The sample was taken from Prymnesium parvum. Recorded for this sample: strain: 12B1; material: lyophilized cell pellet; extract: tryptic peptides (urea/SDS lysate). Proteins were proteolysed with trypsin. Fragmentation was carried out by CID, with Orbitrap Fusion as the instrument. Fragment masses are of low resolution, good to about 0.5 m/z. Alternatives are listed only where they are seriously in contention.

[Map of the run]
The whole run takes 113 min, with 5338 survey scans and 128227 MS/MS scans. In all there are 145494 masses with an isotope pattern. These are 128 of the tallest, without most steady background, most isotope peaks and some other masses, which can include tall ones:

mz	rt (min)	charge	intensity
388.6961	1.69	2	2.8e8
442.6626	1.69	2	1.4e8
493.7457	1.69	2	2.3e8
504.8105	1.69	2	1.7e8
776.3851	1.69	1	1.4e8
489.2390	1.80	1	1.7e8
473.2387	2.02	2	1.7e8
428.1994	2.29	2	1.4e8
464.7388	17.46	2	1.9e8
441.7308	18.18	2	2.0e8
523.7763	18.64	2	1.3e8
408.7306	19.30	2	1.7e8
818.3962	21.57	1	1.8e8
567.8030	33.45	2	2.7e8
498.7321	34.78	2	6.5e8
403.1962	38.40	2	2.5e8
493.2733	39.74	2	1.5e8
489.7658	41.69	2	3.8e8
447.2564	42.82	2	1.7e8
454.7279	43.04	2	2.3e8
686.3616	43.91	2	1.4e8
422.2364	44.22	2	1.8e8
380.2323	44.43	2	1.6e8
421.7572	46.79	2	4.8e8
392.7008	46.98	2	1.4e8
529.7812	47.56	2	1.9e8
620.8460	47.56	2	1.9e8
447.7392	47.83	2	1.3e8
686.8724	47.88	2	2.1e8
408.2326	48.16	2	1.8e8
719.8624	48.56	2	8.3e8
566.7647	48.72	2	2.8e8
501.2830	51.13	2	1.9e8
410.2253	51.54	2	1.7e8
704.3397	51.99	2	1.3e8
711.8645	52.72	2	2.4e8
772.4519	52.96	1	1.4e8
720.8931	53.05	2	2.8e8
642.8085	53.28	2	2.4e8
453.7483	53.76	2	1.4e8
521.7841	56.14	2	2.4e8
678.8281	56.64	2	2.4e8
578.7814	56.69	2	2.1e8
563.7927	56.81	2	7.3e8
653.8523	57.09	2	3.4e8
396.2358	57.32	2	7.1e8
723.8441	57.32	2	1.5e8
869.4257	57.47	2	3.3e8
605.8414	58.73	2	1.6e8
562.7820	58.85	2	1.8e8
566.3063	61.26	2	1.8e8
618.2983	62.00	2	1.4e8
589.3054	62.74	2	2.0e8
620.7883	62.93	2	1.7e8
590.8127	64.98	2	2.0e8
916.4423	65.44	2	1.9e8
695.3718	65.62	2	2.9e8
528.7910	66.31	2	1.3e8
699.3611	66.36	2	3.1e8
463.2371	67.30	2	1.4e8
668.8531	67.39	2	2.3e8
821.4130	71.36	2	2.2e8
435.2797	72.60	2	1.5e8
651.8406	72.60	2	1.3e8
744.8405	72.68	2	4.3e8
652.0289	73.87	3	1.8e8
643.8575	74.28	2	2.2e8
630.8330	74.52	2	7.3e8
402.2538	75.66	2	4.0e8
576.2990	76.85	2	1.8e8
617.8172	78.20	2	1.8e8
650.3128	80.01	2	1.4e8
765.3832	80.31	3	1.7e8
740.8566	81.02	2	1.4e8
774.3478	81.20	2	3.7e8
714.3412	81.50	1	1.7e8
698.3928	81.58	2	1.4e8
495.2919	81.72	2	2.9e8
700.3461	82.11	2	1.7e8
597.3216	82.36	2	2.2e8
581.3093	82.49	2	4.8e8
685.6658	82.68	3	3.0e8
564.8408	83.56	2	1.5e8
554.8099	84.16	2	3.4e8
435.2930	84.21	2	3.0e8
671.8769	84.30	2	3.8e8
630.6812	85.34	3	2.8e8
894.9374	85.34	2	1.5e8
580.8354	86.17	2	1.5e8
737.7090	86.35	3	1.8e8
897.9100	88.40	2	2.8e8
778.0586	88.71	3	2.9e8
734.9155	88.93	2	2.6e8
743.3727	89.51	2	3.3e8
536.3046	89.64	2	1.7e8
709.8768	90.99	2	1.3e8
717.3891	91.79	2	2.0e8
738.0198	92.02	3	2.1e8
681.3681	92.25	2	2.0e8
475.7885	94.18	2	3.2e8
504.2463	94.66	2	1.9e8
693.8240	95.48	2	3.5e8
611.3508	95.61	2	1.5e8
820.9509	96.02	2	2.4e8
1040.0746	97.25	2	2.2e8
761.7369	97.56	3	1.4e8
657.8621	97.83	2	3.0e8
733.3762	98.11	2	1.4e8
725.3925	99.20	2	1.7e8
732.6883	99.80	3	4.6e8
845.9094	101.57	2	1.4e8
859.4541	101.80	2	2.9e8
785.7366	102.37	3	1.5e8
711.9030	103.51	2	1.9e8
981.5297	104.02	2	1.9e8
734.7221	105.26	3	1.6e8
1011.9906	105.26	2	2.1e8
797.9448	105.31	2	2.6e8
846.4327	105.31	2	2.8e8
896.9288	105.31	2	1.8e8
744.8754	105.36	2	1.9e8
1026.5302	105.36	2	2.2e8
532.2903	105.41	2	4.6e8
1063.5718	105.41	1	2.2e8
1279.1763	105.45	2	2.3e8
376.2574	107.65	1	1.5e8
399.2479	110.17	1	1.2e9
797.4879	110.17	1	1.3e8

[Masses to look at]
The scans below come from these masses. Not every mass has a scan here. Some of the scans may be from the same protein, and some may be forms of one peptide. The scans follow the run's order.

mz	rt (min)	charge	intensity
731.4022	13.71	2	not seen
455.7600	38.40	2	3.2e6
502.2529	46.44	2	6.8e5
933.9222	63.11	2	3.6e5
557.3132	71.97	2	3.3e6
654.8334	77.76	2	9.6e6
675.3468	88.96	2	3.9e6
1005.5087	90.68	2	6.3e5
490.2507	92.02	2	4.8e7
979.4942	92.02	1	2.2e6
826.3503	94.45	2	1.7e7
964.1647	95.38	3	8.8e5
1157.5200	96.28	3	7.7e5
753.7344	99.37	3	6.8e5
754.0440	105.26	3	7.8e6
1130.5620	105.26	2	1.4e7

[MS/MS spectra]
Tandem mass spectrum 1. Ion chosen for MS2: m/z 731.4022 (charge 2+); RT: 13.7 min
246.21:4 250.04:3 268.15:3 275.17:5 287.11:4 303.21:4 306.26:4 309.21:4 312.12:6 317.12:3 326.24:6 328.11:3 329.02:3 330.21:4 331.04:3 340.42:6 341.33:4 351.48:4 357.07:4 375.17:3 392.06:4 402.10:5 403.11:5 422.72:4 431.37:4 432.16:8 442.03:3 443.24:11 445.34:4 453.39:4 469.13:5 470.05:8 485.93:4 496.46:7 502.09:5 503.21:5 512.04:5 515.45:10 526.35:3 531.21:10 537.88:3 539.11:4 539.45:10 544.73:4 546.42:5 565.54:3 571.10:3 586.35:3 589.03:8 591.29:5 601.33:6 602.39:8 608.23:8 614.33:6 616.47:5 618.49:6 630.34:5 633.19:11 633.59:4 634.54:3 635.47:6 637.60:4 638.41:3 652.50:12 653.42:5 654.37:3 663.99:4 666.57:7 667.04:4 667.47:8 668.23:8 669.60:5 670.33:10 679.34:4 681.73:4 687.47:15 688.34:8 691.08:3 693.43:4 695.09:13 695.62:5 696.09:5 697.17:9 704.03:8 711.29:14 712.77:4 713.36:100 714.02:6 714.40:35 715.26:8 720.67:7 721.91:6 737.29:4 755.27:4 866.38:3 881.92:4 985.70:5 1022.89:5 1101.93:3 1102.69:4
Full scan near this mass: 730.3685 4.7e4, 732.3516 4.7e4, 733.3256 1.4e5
Peak assignments: none made
Suggested sequence: not identified

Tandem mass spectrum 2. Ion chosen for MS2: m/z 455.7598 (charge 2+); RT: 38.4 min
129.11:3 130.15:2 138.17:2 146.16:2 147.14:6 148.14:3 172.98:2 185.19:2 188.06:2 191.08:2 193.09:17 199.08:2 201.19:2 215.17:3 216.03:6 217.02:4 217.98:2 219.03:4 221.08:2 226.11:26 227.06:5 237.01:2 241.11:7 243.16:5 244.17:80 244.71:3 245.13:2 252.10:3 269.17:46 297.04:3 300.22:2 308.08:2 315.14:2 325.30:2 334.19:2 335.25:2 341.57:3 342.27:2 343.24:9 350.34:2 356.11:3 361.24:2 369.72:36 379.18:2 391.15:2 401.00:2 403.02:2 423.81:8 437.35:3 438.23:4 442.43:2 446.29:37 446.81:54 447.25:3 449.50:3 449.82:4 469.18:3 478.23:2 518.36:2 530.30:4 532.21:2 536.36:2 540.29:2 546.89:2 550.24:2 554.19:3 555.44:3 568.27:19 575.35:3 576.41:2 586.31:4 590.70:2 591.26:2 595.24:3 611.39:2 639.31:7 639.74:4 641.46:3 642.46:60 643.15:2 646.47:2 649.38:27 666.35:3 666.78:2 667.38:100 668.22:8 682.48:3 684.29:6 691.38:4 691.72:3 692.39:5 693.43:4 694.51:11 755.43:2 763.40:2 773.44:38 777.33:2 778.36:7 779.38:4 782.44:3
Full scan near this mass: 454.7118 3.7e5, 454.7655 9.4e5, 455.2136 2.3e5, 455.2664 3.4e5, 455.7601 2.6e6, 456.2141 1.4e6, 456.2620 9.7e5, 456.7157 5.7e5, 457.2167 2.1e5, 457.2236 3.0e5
Peak assignments: {"667.38": "b6+", "244.17": "y2+", "642.46": "y6+", "446.81": "precursor-H2O++", "269.17": "b2+", "773.44": "y7+", "649.38": "b6-H2O+", "226.11": "y2-H2O+ or b4-H2O++", "568.27": "b5+", "343.24": "y3+", "668.22": "b6+ isotope", "241.11": "a2+", "147.14": "y1+", "129.11": "y1-H2O+", "356.11": "b3+", "555.44": "y5+", "469.18": "b4+", "550.24": "b5-H2O+"}
Suggested sequence: HMSIVVPK
Chance of being right: 99%

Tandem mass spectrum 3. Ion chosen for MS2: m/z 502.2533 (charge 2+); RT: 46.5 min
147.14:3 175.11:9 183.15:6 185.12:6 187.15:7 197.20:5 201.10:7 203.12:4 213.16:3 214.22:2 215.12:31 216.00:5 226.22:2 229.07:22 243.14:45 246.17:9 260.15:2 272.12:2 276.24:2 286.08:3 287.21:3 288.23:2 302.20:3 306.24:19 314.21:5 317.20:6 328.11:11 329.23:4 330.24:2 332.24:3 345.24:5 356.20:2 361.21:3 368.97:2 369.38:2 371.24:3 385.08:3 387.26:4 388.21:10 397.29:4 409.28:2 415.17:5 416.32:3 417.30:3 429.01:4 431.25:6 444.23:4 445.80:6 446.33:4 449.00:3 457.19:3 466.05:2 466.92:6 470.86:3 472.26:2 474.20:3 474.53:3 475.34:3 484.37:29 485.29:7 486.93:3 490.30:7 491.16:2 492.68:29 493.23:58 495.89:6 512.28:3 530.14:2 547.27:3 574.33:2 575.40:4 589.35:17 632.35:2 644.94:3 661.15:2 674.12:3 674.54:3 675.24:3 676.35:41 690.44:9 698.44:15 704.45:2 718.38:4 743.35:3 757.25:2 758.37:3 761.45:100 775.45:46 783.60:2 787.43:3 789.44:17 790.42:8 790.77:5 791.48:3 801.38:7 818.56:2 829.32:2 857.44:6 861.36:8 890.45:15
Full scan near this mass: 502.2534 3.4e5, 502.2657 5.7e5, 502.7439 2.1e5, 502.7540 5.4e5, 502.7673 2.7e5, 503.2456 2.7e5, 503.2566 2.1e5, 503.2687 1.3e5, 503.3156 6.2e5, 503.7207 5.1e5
Peak assignments: {"493.23": "precursor-H2O++", "775.45": "y7+", "676.35": "y6+", "229.07": "b2+", "589.35": "y5+", "890.45": "y8+", "328.11": "b3+", "388.21": "y7++", "246.17": "y2+", "175.11": "y1+", "201.10": "a2+", "345.24": "y3+", "415.17": "b4+", "397.29": "b4-H2O+", "512.28": "b5-H2O+", "829.32": "b8+"}
Suggested sequence: LDVSDEVAR
Chance of being right: 99%

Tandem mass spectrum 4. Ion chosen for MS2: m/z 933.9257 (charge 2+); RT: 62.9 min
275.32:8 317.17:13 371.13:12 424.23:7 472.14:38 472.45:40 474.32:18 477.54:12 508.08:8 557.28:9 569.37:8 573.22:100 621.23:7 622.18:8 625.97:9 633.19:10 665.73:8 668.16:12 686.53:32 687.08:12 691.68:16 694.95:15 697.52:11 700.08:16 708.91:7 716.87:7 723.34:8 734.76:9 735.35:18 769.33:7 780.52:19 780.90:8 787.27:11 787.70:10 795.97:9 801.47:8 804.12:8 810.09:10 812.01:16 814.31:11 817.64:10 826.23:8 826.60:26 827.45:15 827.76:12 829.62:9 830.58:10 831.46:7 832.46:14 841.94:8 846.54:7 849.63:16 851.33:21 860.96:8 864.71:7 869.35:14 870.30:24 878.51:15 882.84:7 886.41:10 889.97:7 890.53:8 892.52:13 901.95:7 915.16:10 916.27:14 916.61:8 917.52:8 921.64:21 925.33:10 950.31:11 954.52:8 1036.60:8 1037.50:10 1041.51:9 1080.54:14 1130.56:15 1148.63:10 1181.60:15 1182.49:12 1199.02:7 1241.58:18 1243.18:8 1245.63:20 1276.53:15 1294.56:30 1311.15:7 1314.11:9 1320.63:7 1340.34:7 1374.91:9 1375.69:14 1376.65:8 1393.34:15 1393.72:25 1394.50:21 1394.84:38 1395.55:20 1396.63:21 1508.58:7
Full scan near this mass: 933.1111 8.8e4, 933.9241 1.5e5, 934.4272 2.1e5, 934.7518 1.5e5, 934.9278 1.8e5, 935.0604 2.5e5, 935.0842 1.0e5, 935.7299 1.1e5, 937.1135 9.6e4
Peak assignments: {"573.22": "y5+", "472.45": "y4+", "686.53": "y6+", "1294.56": "b12+", "1393.72": "y12+", "474.32": "b5+", "849.63": "y7+", "1276.53": "b12-H2O+", "1181.60": "y10+ or b11+", "1080.54": "y9+", "832.46": "y7-NH3+", "1375.69": "y12-H2O+", "787.27": "b8+", "697.52": "y12++", "925.33": "precursor-H2O++", "1376.65": "y12-H2O+ isotope", "841.94": "y15++", "769.33": "b8-H2O+", "1508.58": "y13+"}
Suggested sequence: LASSDPDTC[+57.0215]AYITPAER
Chance of being right: 99%

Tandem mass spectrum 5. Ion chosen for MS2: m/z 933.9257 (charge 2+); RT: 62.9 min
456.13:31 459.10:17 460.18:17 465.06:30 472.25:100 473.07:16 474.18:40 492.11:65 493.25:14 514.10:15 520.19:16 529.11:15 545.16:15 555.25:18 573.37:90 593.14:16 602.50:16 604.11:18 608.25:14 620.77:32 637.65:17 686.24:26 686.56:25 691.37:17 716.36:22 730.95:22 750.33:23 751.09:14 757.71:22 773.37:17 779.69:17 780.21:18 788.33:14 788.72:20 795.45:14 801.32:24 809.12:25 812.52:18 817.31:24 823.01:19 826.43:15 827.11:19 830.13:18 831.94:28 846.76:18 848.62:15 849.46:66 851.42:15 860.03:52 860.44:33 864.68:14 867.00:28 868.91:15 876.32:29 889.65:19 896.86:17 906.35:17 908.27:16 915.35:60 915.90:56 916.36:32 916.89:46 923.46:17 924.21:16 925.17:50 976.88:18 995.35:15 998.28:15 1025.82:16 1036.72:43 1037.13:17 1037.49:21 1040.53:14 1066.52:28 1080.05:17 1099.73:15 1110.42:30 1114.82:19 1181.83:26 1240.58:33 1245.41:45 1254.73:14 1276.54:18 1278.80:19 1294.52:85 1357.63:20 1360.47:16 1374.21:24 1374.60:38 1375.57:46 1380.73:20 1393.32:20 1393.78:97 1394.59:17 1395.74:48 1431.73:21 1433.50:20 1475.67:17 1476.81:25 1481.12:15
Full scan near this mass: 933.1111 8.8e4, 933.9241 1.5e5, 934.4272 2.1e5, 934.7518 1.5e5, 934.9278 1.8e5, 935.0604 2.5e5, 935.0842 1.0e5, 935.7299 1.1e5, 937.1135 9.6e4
Same precursor as scan 4 and at about the same time. Recurring here: scan 4's b5+, b12+, y4+, y5+, y7+ and y12+.
Peak assignments: {"472.25": "y4+", "1393.78": "y12+", "573.37": "y5+", "1294.52": "b12+", "849.46": "y7+", "925.17": "precursor-H2O++", "1395.74": "b13+", "474.18": "b5+", "456.13": "b5-H2O+", "686.24": "b7+ or y6+", "1276.54": "b12-H2O+", "555.25": "y5-H2O+", "1394.59": "y12+ isotope", "473.07": "y4+ isotope"}
Suggested sequence: LASSDPDTC[+57.0215]AYITPAER
Chance of being right: 90%

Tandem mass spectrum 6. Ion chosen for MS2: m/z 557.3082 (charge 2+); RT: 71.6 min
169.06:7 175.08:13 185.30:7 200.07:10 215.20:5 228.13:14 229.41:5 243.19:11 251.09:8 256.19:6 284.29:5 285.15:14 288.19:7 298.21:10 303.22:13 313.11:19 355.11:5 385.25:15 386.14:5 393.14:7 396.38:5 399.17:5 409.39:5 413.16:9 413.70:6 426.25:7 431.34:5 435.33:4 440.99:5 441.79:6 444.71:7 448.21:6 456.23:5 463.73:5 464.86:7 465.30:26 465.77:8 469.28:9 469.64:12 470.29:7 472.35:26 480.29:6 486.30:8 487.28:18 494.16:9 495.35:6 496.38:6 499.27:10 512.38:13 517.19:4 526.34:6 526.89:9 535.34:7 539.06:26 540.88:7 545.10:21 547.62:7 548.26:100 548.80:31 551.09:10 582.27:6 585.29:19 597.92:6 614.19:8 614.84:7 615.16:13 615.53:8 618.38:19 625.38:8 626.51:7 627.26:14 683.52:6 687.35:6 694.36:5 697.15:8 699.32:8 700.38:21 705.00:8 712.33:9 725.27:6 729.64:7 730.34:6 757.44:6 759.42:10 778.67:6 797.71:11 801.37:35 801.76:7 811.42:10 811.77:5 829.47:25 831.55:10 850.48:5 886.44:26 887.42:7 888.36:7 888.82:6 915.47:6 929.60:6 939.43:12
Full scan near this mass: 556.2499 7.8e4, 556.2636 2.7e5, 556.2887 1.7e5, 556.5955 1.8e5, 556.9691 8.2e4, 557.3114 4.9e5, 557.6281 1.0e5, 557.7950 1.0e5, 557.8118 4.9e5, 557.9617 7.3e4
Peak assignments: {"548.26": "precursor-H2O++", "801.37": "y6+", "465.30": "y7++", "313.11": "b3+", "487.28": "y4+", "285.15": "a3+ or y2-H2O+", "627.26": "b5+", "303.22": "y2+", "175.08": "y1+", "615.16": "y5+", "939.43": "b8+", "499.27": "b4+", "811.42": "b7+", "399.17": "y3-NH3+"}
Suggested sequence: ALQWQALQR
Chance of being right: 99%

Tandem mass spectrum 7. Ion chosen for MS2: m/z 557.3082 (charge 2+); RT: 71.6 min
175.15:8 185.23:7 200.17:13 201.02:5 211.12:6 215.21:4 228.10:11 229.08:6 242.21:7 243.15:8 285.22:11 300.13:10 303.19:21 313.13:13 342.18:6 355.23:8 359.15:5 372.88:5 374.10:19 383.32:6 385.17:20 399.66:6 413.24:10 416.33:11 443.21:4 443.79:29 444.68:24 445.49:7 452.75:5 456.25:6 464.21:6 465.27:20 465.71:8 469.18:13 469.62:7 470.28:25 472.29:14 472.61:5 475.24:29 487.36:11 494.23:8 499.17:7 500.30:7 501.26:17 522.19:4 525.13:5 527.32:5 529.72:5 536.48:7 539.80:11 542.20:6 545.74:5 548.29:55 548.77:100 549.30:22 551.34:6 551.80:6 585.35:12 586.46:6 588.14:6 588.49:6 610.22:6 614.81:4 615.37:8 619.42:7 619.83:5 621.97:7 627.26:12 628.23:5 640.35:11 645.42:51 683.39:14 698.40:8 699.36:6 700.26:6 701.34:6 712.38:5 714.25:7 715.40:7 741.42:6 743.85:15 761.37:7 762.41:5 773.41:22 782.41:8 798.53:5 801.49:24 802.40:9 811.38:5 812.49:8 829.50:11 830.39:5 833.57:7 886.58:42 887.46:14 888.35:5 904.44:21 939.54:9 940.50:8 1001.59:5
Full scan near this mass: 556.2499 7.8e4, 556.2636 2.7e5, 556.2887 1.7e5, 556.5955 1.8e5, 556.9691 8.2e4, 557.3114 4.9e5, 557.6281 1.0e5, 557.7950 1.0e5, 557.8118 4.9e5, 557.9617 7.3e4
Same precursor as scan 6 and at about the same time. Recurring here: that scan's b7+, b8+, y1+, y2+, y4+, y5+, y6+ and y7++.
Peak assignments: {"548.77": "precursor-H2O++", "470.28": "y4-NH3+", "801.49": "y6+", "303.19": "y2+", "465.27": "y7++", "313.13": "b3+", "627.26": "b5+", "416.33": "y3+", "487.36": "y4+", "285.22": "a3+ or y2-H2O+", "939.54": "b8+", "802.40": "y6+ isotope", "615.37": "y5+", "175.15": "y1+", "698.40": "b6+", "499.17": "b4+", "185.23": "b2+", "610.22": "b5-NH3+", "628.23": "b5+ isotope", "811.38": "b7+"}
Suggested sequence: ALQWQALQR
Chance of being right: 99%

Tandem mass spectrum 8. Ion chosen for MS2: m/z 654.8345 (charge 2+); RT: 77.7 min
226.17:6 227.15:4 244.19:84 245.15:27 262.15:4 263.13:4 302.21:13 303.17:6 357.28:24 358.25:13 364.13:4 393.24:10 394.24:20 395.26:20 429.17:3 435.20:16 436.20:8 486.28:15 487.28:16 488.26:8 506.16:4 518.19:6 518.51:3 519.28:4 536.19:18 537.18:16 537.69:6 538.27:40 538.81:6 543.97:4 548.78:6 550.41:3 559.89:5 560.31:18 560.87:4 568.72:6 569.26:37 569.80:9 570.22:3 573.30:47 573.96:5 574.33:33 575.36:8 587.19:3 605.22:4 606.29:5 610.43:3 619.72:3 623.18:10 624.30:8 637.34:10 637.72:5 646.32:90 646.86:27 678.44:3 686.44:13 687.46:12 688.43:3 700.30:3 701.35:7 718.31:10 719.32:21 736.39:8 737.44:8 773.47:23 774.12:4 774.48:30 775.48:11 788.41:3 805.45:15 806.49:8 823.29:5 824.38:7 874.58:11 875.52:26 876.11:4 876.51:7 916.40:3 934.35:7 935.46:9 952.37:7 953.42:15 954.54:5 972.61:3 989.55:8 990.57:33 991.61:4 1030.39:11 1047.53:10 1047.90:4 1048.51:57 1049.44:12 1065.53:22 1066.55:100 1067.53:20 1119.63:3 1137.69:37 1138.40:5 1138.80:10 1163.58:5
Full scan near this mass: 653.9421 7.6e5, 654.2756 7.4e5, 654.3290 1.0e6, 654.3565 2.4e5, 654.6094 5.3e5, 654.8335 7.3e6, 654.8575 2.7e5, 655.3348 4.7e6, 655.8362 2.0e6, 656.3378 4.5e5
Peak assignments: {"646.32": "precursor-H2O++", "244.19": "y2+", "573.30": "y5+", "569.26": "y10++", "357.28": "y3+", "773.47": "y7+", "1065.53": "b10+", "536.19": "b5+", "435.20": "b4+", "486.28": "y4+", "805.45": "b8-H2O+", "686.44": "y6+", "302.21": "b3-H2O+", "874.58": "y8+", "718.31": "b7-H2O+", "1047.53": "b10-H2O+", "623.18": "b6+", "806.49": "b8-H2O+ isotope", "989.55": "y9+", "736.39": "b7+", "934.35": "b9-H2O+", "952.37": "b9+", "226.17": "y2-H2O+", "518.19": "b5-H2O+", "605.22": "b6-H2O+", "1119.63": "y10-NH3+"}
Suggested sequence: ATFDTSISEIPK
Chance of being right: 99%

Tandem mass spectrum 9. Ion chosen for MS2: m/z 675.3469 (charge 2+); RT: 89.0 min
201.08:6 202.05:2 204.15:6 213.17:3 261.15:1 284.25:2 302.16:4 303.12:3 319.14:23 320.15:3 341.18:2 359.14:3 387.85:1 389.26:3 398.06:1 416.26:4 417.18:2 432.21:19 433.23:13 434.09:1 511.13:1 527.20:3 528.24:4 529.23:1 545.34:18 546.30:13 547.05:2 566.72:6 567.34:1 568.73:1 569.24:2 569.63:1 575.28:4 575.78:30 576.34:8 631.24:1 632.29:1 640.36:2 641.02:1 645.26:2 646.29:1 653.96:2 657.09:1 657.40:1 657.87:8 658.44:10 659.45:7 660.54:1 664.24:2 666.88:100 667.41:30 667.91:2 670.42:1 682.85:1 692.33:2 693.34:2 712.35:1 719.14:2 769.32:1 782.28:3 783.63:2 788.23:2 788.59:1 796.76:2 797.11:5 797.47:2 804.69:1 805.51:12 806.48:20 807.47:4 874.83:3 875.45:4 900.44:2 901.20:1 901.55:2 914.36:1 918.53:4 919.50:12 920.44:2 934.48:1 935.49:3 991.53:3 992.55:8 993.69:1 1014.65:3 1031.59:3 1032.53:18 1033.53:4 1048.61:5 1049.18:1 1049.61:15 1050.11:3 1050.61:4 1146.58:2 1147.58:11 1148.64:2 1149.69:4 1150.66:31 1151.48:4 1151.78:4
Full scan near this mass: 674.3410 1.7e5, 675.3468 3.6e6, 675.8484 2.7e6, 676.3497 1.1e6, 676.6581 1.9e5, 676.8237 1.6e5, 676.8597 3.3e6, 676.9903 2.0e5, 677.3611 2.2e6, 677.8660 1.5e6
Peak assignments: {"575.78": "y11++", "319.14": "y3+", "432.21": "y4+", "545.34": "y5+", "805.51": "y7+", "658.44": "y6+", "201.08": "b2+", "204.15": "y2+", "1048.61": "y10+", "1149.69": "y11+", "416.26": "b5+", "918.53": "b9+", "359.14": "b4+", "527.20": "b6-H2O+", "991.53": "y9+", "692.33": "b7+"}
Suggested sequence: AETGGEFLLLDGK
Chance of being right: 99%

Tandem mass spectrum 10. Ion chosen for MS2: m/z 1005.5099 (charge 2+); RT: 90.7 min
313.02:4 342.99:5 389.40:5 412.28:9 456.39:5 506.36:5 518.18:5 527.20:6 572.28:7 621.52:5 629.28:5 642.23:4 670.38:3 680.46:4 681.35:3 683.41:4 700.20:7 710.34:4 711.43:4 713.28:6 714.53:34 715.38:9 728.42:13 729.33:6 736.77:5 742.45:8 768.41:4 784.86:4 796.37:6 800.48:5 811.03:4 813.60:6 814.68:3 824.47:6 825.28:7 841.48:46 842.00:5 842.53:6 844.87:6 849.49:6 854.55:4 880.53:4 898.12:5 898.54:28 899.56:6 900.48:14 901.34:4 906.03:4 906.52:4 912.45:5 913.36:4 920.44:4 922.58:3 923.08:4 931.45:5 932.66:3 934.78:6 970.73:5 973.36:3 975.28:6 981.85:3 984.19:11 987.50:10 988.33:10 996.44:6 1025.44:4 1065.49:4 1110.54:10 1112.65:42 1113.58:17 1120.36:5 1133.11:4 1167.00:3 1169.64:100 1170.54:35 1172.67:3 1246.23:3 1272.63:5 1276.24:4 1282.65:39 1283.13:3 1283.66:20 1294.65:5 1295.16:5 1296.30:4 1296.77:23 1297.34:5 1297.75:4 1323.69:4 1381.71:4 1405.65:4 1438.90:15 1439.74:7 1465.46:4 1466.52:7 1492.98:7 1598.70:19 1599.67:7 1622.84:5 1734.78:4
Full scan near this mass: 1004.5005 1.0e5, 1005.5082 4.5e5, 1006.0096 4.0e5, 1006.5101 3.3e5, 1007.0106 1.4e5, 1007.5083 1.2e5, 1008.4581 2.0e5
Peak assignments: {"1169.64": "y11+", "841.48": "b8+", "1112.65": "y10+", "1282.65": "y12+", "1170.54": "y11+ isotope", "714.53": "y6+", "898.54": "b9+", "1296.77": "b13+", "1598.70": "y15+", "1113.58": "y10+ isotope", "1438.90": "y14+", "900.48": "y8+", "728.42": "b7+", "1110.54": "b11+", "412.28": "b4+", "715.38": "y6+ isotope", "1492.98": "b15+", "1599.67": "y15+ isotope", "572.28": "b5+", "1439.74": "y14+ isotope", "813.60": "a8+", "729.33": "b7+ isotope", "824.47": "b8-NH3+", "899.56": "b9+ isotope", "518.18": "y4+", "629.28": "b6+", "389.40": "y3+", "1734.78": "b17+", "1381.71": "y13+", "880.53": "b9-H2O+", "901.34": "y8+ isotope", "711.43": "b7-NH3+", "710.34": "b7-H2O+"}
Suggested sequence: AQLVC[+57.0215]GVLGPDGEPVELEK
Chance of being right: 99%

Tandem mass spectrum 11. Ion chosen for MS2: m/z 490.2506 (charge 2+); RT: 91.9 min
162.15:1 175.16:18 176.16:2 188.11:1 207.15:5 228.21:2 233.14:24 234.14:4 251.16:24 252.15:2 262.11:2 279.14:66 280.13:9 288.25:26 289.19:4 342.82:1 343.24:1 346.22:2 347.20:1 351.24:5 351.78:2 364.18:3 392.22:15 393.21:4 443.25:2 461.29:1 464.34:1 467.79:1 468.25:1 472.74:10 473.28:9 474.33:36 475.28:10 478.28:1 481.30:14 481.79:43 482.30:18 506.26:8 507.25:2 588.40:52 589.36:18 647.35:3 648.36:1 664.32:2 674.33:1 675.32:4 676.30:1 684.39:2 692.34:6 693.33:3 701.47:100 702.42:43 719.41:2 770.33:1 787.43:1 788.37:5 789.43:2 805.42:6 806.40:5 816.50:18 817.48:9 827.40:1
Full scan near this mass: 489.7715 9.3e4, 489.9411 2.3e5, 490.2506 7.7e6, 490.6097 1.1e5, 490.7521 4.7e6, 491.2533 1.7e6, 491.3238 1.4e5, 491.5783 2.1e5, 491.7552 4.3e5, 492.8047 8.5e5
Peak assignments: {"701.47": "y5+", "279.14": "b2+", "588.40": "y4+", "702.42": "y5+ isotope", "474.33": "y3+", "288.25": "y2+", "251.16": "a2+", "816.50": "y6+", "589.36": "y4+ isotope", "175.16": "y1+", "392.22": "b3+", "481.30": "precursor-H2O++", "475.28": "y3+ isotope", "817.48": "y6+ isotope", "506.26": "b4+", "692.34": "b5+", "805.42": "b6+", "788.37": "b6-NH3+", "351.24": "y5++", "675.32": "b5-NH3+", "393.21": "b3+ isotope", "693.33": "b5+ isotope", "364.18": "a3+", "507.25": "b4+ isotope", "664.32": "a5+", "789.43": "b6-NH3+ isotope", "676.30": "b5-NH3+ isotope"}
Suggested sequence: YDLNWLR
Chance of being right: 99%

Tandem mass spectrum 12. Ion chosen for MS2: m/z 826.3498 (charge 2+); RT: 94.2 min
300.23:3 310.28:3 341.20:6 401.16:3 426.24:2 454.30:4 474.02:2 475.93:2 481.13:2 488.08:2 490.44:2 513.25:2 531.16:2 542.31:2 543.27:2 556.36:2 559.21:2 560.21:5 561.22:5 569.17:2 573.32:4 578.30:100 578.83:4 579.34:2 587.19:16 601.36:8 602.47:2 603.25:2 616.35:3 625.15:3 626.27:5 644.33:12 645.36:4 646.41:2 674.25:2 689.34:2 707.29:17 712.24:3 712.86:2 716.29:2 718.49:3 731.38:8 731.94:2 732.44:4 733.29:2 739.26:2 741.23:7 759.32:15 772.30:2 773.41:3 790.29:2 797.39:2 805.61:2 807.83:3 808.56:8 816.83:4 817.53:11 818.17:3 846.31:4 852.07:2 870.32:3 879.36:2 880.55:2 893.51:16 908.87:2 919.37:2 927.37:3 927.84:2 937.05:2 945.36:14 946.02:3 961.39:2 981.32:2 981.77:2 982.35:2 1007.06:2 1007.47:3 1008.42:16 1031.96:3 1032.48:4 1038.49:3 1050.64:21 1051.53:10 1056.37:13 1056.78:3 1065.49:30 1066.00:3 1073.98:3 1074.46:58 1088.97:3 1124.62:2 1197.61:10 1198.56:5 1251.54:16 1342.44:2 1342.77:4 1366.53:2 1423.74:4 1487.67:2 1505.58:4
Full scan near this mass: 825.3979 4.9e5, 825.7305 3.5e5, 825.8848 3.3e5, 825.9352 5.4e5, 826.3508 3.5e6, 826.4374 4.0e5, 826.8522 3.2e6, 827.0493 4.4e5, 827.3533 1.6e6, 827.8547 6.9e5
Peak assignments: {"578.30": "y5+", "1074.46": "b9+", "1065.49": "y9+", "707.29": "y6+", "587.19": "b5+", "1251.54": "y10+", "1008.42": "y8+", "893.51": "y7+", "759.32": "b7+", "945.36": "b8+", "1056.37": "b9-H2O+", "644.33": "b6+", "817.53": "precursor-H2O++", "741.23": "b7-H2O+", "560.21": "y5-H2O+", "1423.74": "y12+", "1505.58": "b13+", "645.36": "b6+ isotope", "401.16": "b4+", "616.35": "a6+", "927.37": "b8-H2O+", "310.28": "y2+", "689.34": "y6-H2O+", "481.13": "y4+", "569.17": "b5-H2O+", "559.21": "a5+"}
Suggested sequence: LDGDWGDWEPGNYK
Chance of being right: 99%

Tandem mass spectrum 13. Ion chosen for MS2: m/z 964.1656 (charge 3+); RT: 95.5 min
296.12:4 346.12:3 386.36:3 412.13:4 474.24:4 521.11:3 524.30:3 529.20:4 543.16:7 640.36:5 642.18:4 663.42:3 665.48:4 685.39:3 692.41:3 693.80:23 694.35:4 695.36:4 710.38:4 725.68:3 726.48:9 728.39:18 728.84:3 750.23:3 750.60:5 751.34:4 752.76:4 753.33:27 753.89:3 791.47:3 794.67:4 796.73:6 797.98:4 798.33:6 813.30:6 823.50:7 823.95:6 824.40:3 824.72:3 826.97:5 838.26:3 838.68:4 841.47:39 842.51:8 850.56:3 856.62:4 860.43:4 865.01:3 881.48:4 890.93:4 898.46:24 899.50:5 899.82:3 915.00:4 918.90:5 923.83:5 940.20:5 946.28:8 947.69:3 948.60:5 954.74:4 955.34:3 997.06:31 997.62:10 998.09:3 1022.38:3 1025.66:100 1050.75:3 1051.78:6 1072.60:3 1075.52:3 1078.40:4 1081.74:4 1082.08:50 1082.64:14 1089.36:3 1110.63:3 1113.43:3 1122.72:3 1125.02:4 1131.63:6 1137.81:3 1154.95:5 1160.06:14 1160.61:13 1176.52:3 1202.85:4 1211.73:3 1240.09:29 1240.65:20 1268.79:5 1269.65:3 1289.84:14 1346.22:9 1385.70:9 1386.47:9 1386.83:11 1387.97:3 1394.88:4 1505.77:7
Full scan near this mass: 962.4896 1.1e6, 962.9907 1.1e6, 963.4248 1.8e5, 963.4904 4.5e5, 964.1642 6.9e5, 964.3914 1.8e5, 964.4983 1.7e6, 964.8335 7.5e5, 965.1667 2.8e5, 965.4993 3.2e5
Against scan 10, the neutral mass is about 880.47 Da heavier. Recurring here: that scan's b4+, b7+, b8+, b9+ and b11+.
Peak assignments: {"1025.66": "y19++", "1082.08": "y20++", "841.47": "b8+", "997.06": "y18++", "1240.09": "y23++", "753.33": "y7-H2O+", "898.46": "b9+", "728.39": "b7+", "1160.06": "y22++", "1289.84": "y24++", "1346.22": "y25++", "842.51": "b8+ isotope", "1131.63": "y21++", "948.60": "y17++", "797.98": "y14++", "412.13": "b4+", "890.93": "y16++", "710.38": "b7-H2O+", "1110.63": "b11+"}
Suggested sequence: AQLVC[+57.0215]GVLGPDGEPVELEKQEVPTGLR
Chance of being right: 99%

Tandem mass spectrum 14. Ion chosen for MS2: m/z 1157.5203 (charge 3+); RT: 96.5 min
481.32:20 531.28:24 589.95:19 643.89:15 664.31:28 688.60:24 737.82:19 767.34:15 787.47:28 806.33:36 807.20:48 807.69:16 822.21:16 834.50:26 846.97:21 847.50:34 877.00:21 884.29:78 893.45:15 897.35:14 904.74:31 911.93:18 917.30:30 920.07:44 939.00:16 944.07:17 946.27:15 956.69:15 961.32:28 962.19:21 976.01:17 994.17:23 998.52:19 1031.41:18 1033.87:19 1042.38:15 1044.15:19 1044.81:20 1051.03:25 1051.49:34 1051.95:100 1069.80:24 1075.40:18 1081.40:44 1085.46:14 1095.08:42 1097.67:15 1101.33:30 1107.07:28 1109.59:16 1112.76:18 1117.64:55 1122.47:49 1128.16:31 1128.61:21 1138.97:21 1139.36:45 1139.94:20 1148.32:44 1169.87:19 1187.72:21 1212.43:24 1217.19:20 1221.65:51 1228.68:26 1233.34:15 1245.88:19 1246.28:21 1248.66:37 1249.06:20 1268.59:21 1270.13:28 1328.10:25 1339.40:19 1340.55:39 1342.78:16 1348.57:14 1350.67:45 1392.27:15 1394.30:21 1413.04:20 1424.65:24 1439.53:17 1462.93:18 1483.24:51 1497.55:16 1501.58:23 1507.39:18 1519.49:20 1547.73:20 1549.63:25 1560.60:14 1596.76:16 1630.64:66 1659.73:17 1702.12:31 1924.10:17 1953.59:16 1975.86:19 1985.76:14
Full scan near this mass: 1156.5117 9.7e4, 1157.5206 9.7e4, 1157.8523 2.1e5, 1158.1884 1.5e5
Peak assignments: none made
Suggested sequence: unknown

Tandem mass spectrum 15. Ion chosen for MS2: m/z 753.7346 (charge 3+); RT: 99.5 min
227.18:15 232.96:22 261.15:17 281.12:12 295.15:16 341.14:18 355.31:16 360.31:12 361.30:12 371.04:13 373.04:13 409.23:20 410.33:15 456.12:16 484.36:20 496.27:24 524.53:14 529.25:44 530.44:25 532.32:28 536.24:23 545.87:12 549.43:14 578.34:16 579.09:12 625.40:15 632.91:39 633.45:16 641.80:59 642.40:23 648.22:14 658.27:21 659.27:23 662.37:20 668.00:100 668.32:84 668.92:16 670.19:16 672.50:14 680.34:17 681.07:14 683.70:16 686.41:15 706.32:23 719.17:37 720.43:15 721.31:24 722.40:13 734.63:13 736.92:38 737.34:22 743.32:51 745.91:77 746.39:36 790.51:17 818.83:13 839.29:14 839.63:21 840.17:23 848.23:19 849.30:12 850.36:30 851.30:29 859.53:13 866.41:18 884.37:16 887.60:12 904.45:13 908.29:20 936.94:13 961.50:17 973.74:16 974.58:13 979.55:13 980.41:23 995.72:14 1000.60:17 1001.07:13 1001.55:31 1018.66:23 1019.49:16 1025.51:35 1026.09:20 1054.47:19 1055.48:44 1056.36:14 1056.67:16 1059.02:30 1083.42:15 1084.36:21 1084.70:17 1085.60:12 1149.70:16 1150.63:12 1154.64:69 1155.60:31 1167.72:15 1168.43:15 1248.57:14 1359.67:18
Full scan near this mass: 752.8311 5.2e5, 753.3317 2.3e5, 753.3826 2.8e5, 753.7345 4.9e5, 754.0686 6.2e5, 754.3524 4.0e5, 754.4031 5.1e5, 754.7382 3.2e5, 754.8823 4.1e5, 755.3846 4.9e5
Peak assignments: none made
Suggested sequence: not identified

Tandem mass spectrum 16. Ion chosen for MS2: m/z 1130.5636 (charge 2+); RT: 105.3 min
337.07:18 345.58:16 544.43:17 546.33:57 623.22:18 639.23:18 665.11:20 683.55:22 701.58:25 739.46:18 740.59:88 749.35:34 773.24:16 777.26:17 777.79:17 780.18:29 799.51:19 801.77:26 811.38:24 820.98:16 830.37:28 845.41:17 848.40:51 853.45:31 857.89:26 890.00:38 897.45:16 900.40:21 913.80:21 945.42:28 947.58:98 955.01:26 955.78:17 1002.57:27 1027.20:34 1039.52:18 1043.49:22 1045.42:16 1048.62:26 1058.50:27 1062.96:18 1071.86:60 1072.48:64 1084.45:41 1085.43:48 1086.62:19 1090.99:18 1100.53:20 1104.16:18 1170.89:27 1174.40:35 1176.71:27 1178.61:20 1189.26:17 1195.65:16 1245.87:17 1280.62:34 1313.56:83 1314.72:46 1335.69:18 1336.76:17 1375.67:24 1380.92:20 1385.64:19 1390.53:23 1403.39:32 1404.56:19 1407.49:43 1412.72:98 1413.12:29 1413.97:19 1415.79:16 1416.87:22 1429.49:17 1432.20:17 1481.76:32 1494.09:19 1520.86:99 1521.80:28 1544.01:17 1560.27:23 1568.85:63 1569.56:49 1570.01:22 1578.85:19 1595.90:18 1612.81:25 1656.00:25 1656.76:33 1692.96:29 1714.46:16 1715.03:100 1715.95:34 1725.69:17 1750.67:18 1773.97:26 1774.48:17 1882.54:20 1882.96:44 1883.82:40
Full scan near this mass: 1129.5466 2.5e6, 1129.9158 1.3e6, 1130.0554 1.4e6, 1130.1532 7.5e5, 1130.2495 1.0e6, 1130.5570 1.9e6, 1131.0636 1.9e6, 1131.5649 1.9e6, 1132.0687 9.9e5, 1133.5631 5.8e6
Peak assignments: {"1715.03": "b17+", "1520.86": "b15+", "947.58": "b10+", "1412.72": "y13+", "740.59": "y7+", "1313.56": "y12+", "1568.85": "y15+", "546.33": "y5+", "848.40": "b9+", "1314.72": "y12+ isotope", "1882.96": "b19+", "1407.49": "b14+", "1084.45": "y10+", "1883.82": "b19+ isotope", "1715.95": "b17+ isotope", "749.35": "b8+", "853.45": "y8+", "1521.80": "b15+ isotope", "830.37": "b9-H2O+", "1176.71": "b12+", "1048.62": "b11+", "1656.00": "y16+", "683.55": "y6+", "1195.65": "y11-NH3+"}
Suggested sequence: AAMLAFSGVVTQC[+57.0215]ALGHPAPYV
Chance of being right: 99%

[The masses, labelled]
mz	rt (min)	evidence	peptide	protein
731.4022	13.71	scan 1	unassigned	-
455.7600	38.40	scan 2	HMSIVVPK	Uncharacterized protein (A0AB34JCP4)
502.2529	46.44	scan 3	LDVSDEVAR	Calponin-homology (CH) domain-containing protein (A0AB34J062)
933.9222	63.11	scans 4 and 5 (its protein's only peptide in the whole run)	LASSDPDTC[+57.0215]AYITPAER	Major facilitator superfamily (MFS) profile domain-containing protein (A0AB34K7E8) (rests on one peptide)
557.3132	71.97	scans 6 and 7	ALQWQALQR	Calponin-homology (CH) domain-containing protein (A0AB34J062)
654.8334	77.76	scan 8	ATFDTSISEIPK	TauD/TfdA-like domain-containing protein (A0AB34K0D8)
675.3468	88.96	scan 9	AETGGEFLLLDGK	TauD/TfdA-like domain-containing protein (A0AB34K0D8)
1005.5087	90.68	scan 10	AQLVC[+57.0215]GVLGPDGEPVELEK	Uncharacterized protein (A0AB34JIM2)
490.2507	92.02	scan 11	YDLNWLR	Uncharacterized protein (A0AB34JCP4)
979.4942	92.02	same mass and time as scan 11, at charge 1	YDLNWLR	Uncharacterized protein (A0AB34JCP4)
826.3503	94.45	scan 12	LDGDWGDWEPGNYK	Uncharacterized protein (A0AB34JCP4)
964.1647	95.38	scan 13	AQLVC[+57.0215]GVLGPDGEPVELEKQEVPTGLR	Uncharacterized protein (A0AB34JIM2)
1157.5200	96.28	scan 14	unassigned	-
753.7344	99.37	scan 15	unassigned	-
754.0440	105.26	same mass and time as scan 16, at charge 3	AAMLAFSGVVTQC[+57.0215]ALGHPAPYV	Uncharacterized protein (A0AB34JCP4)
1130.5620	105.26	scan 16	AAMLAFSGVVTQC[+57.0215]ALGHPAPYV	Uncharacterized protein (A0AB34JCP4)

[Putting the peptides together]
- Scans 2, 11, 12 and 16: 4 peptides of Uncharacterized protein (AB1Y20_023029, A0AB34JCP4). These scans cover residues 61-67, 130-151 and 172-193 of its 193 residues.
- Scans 3, 6 and 7: 2 peptides of Calponin-homology (CH) domain-containing protein (AB1Y20_004778, A0AB34J062). These scans cover residues 810-818 and 1003-1011 of its 1654 residues.
- Scans 8 and 9: 2 peptides of TauD/TfdA-like domain-containing protein (AB1Y20_009314, A0AB34K0D8). These scans cover residues 52-63 and 205-217 of its 408 residues.
- Scans 10 and 13: 2 peptides of Uncharacterized protein (AB1Y20_022681, A0AB34JIM2). These scans cover residues 131-157 of its 193 residues.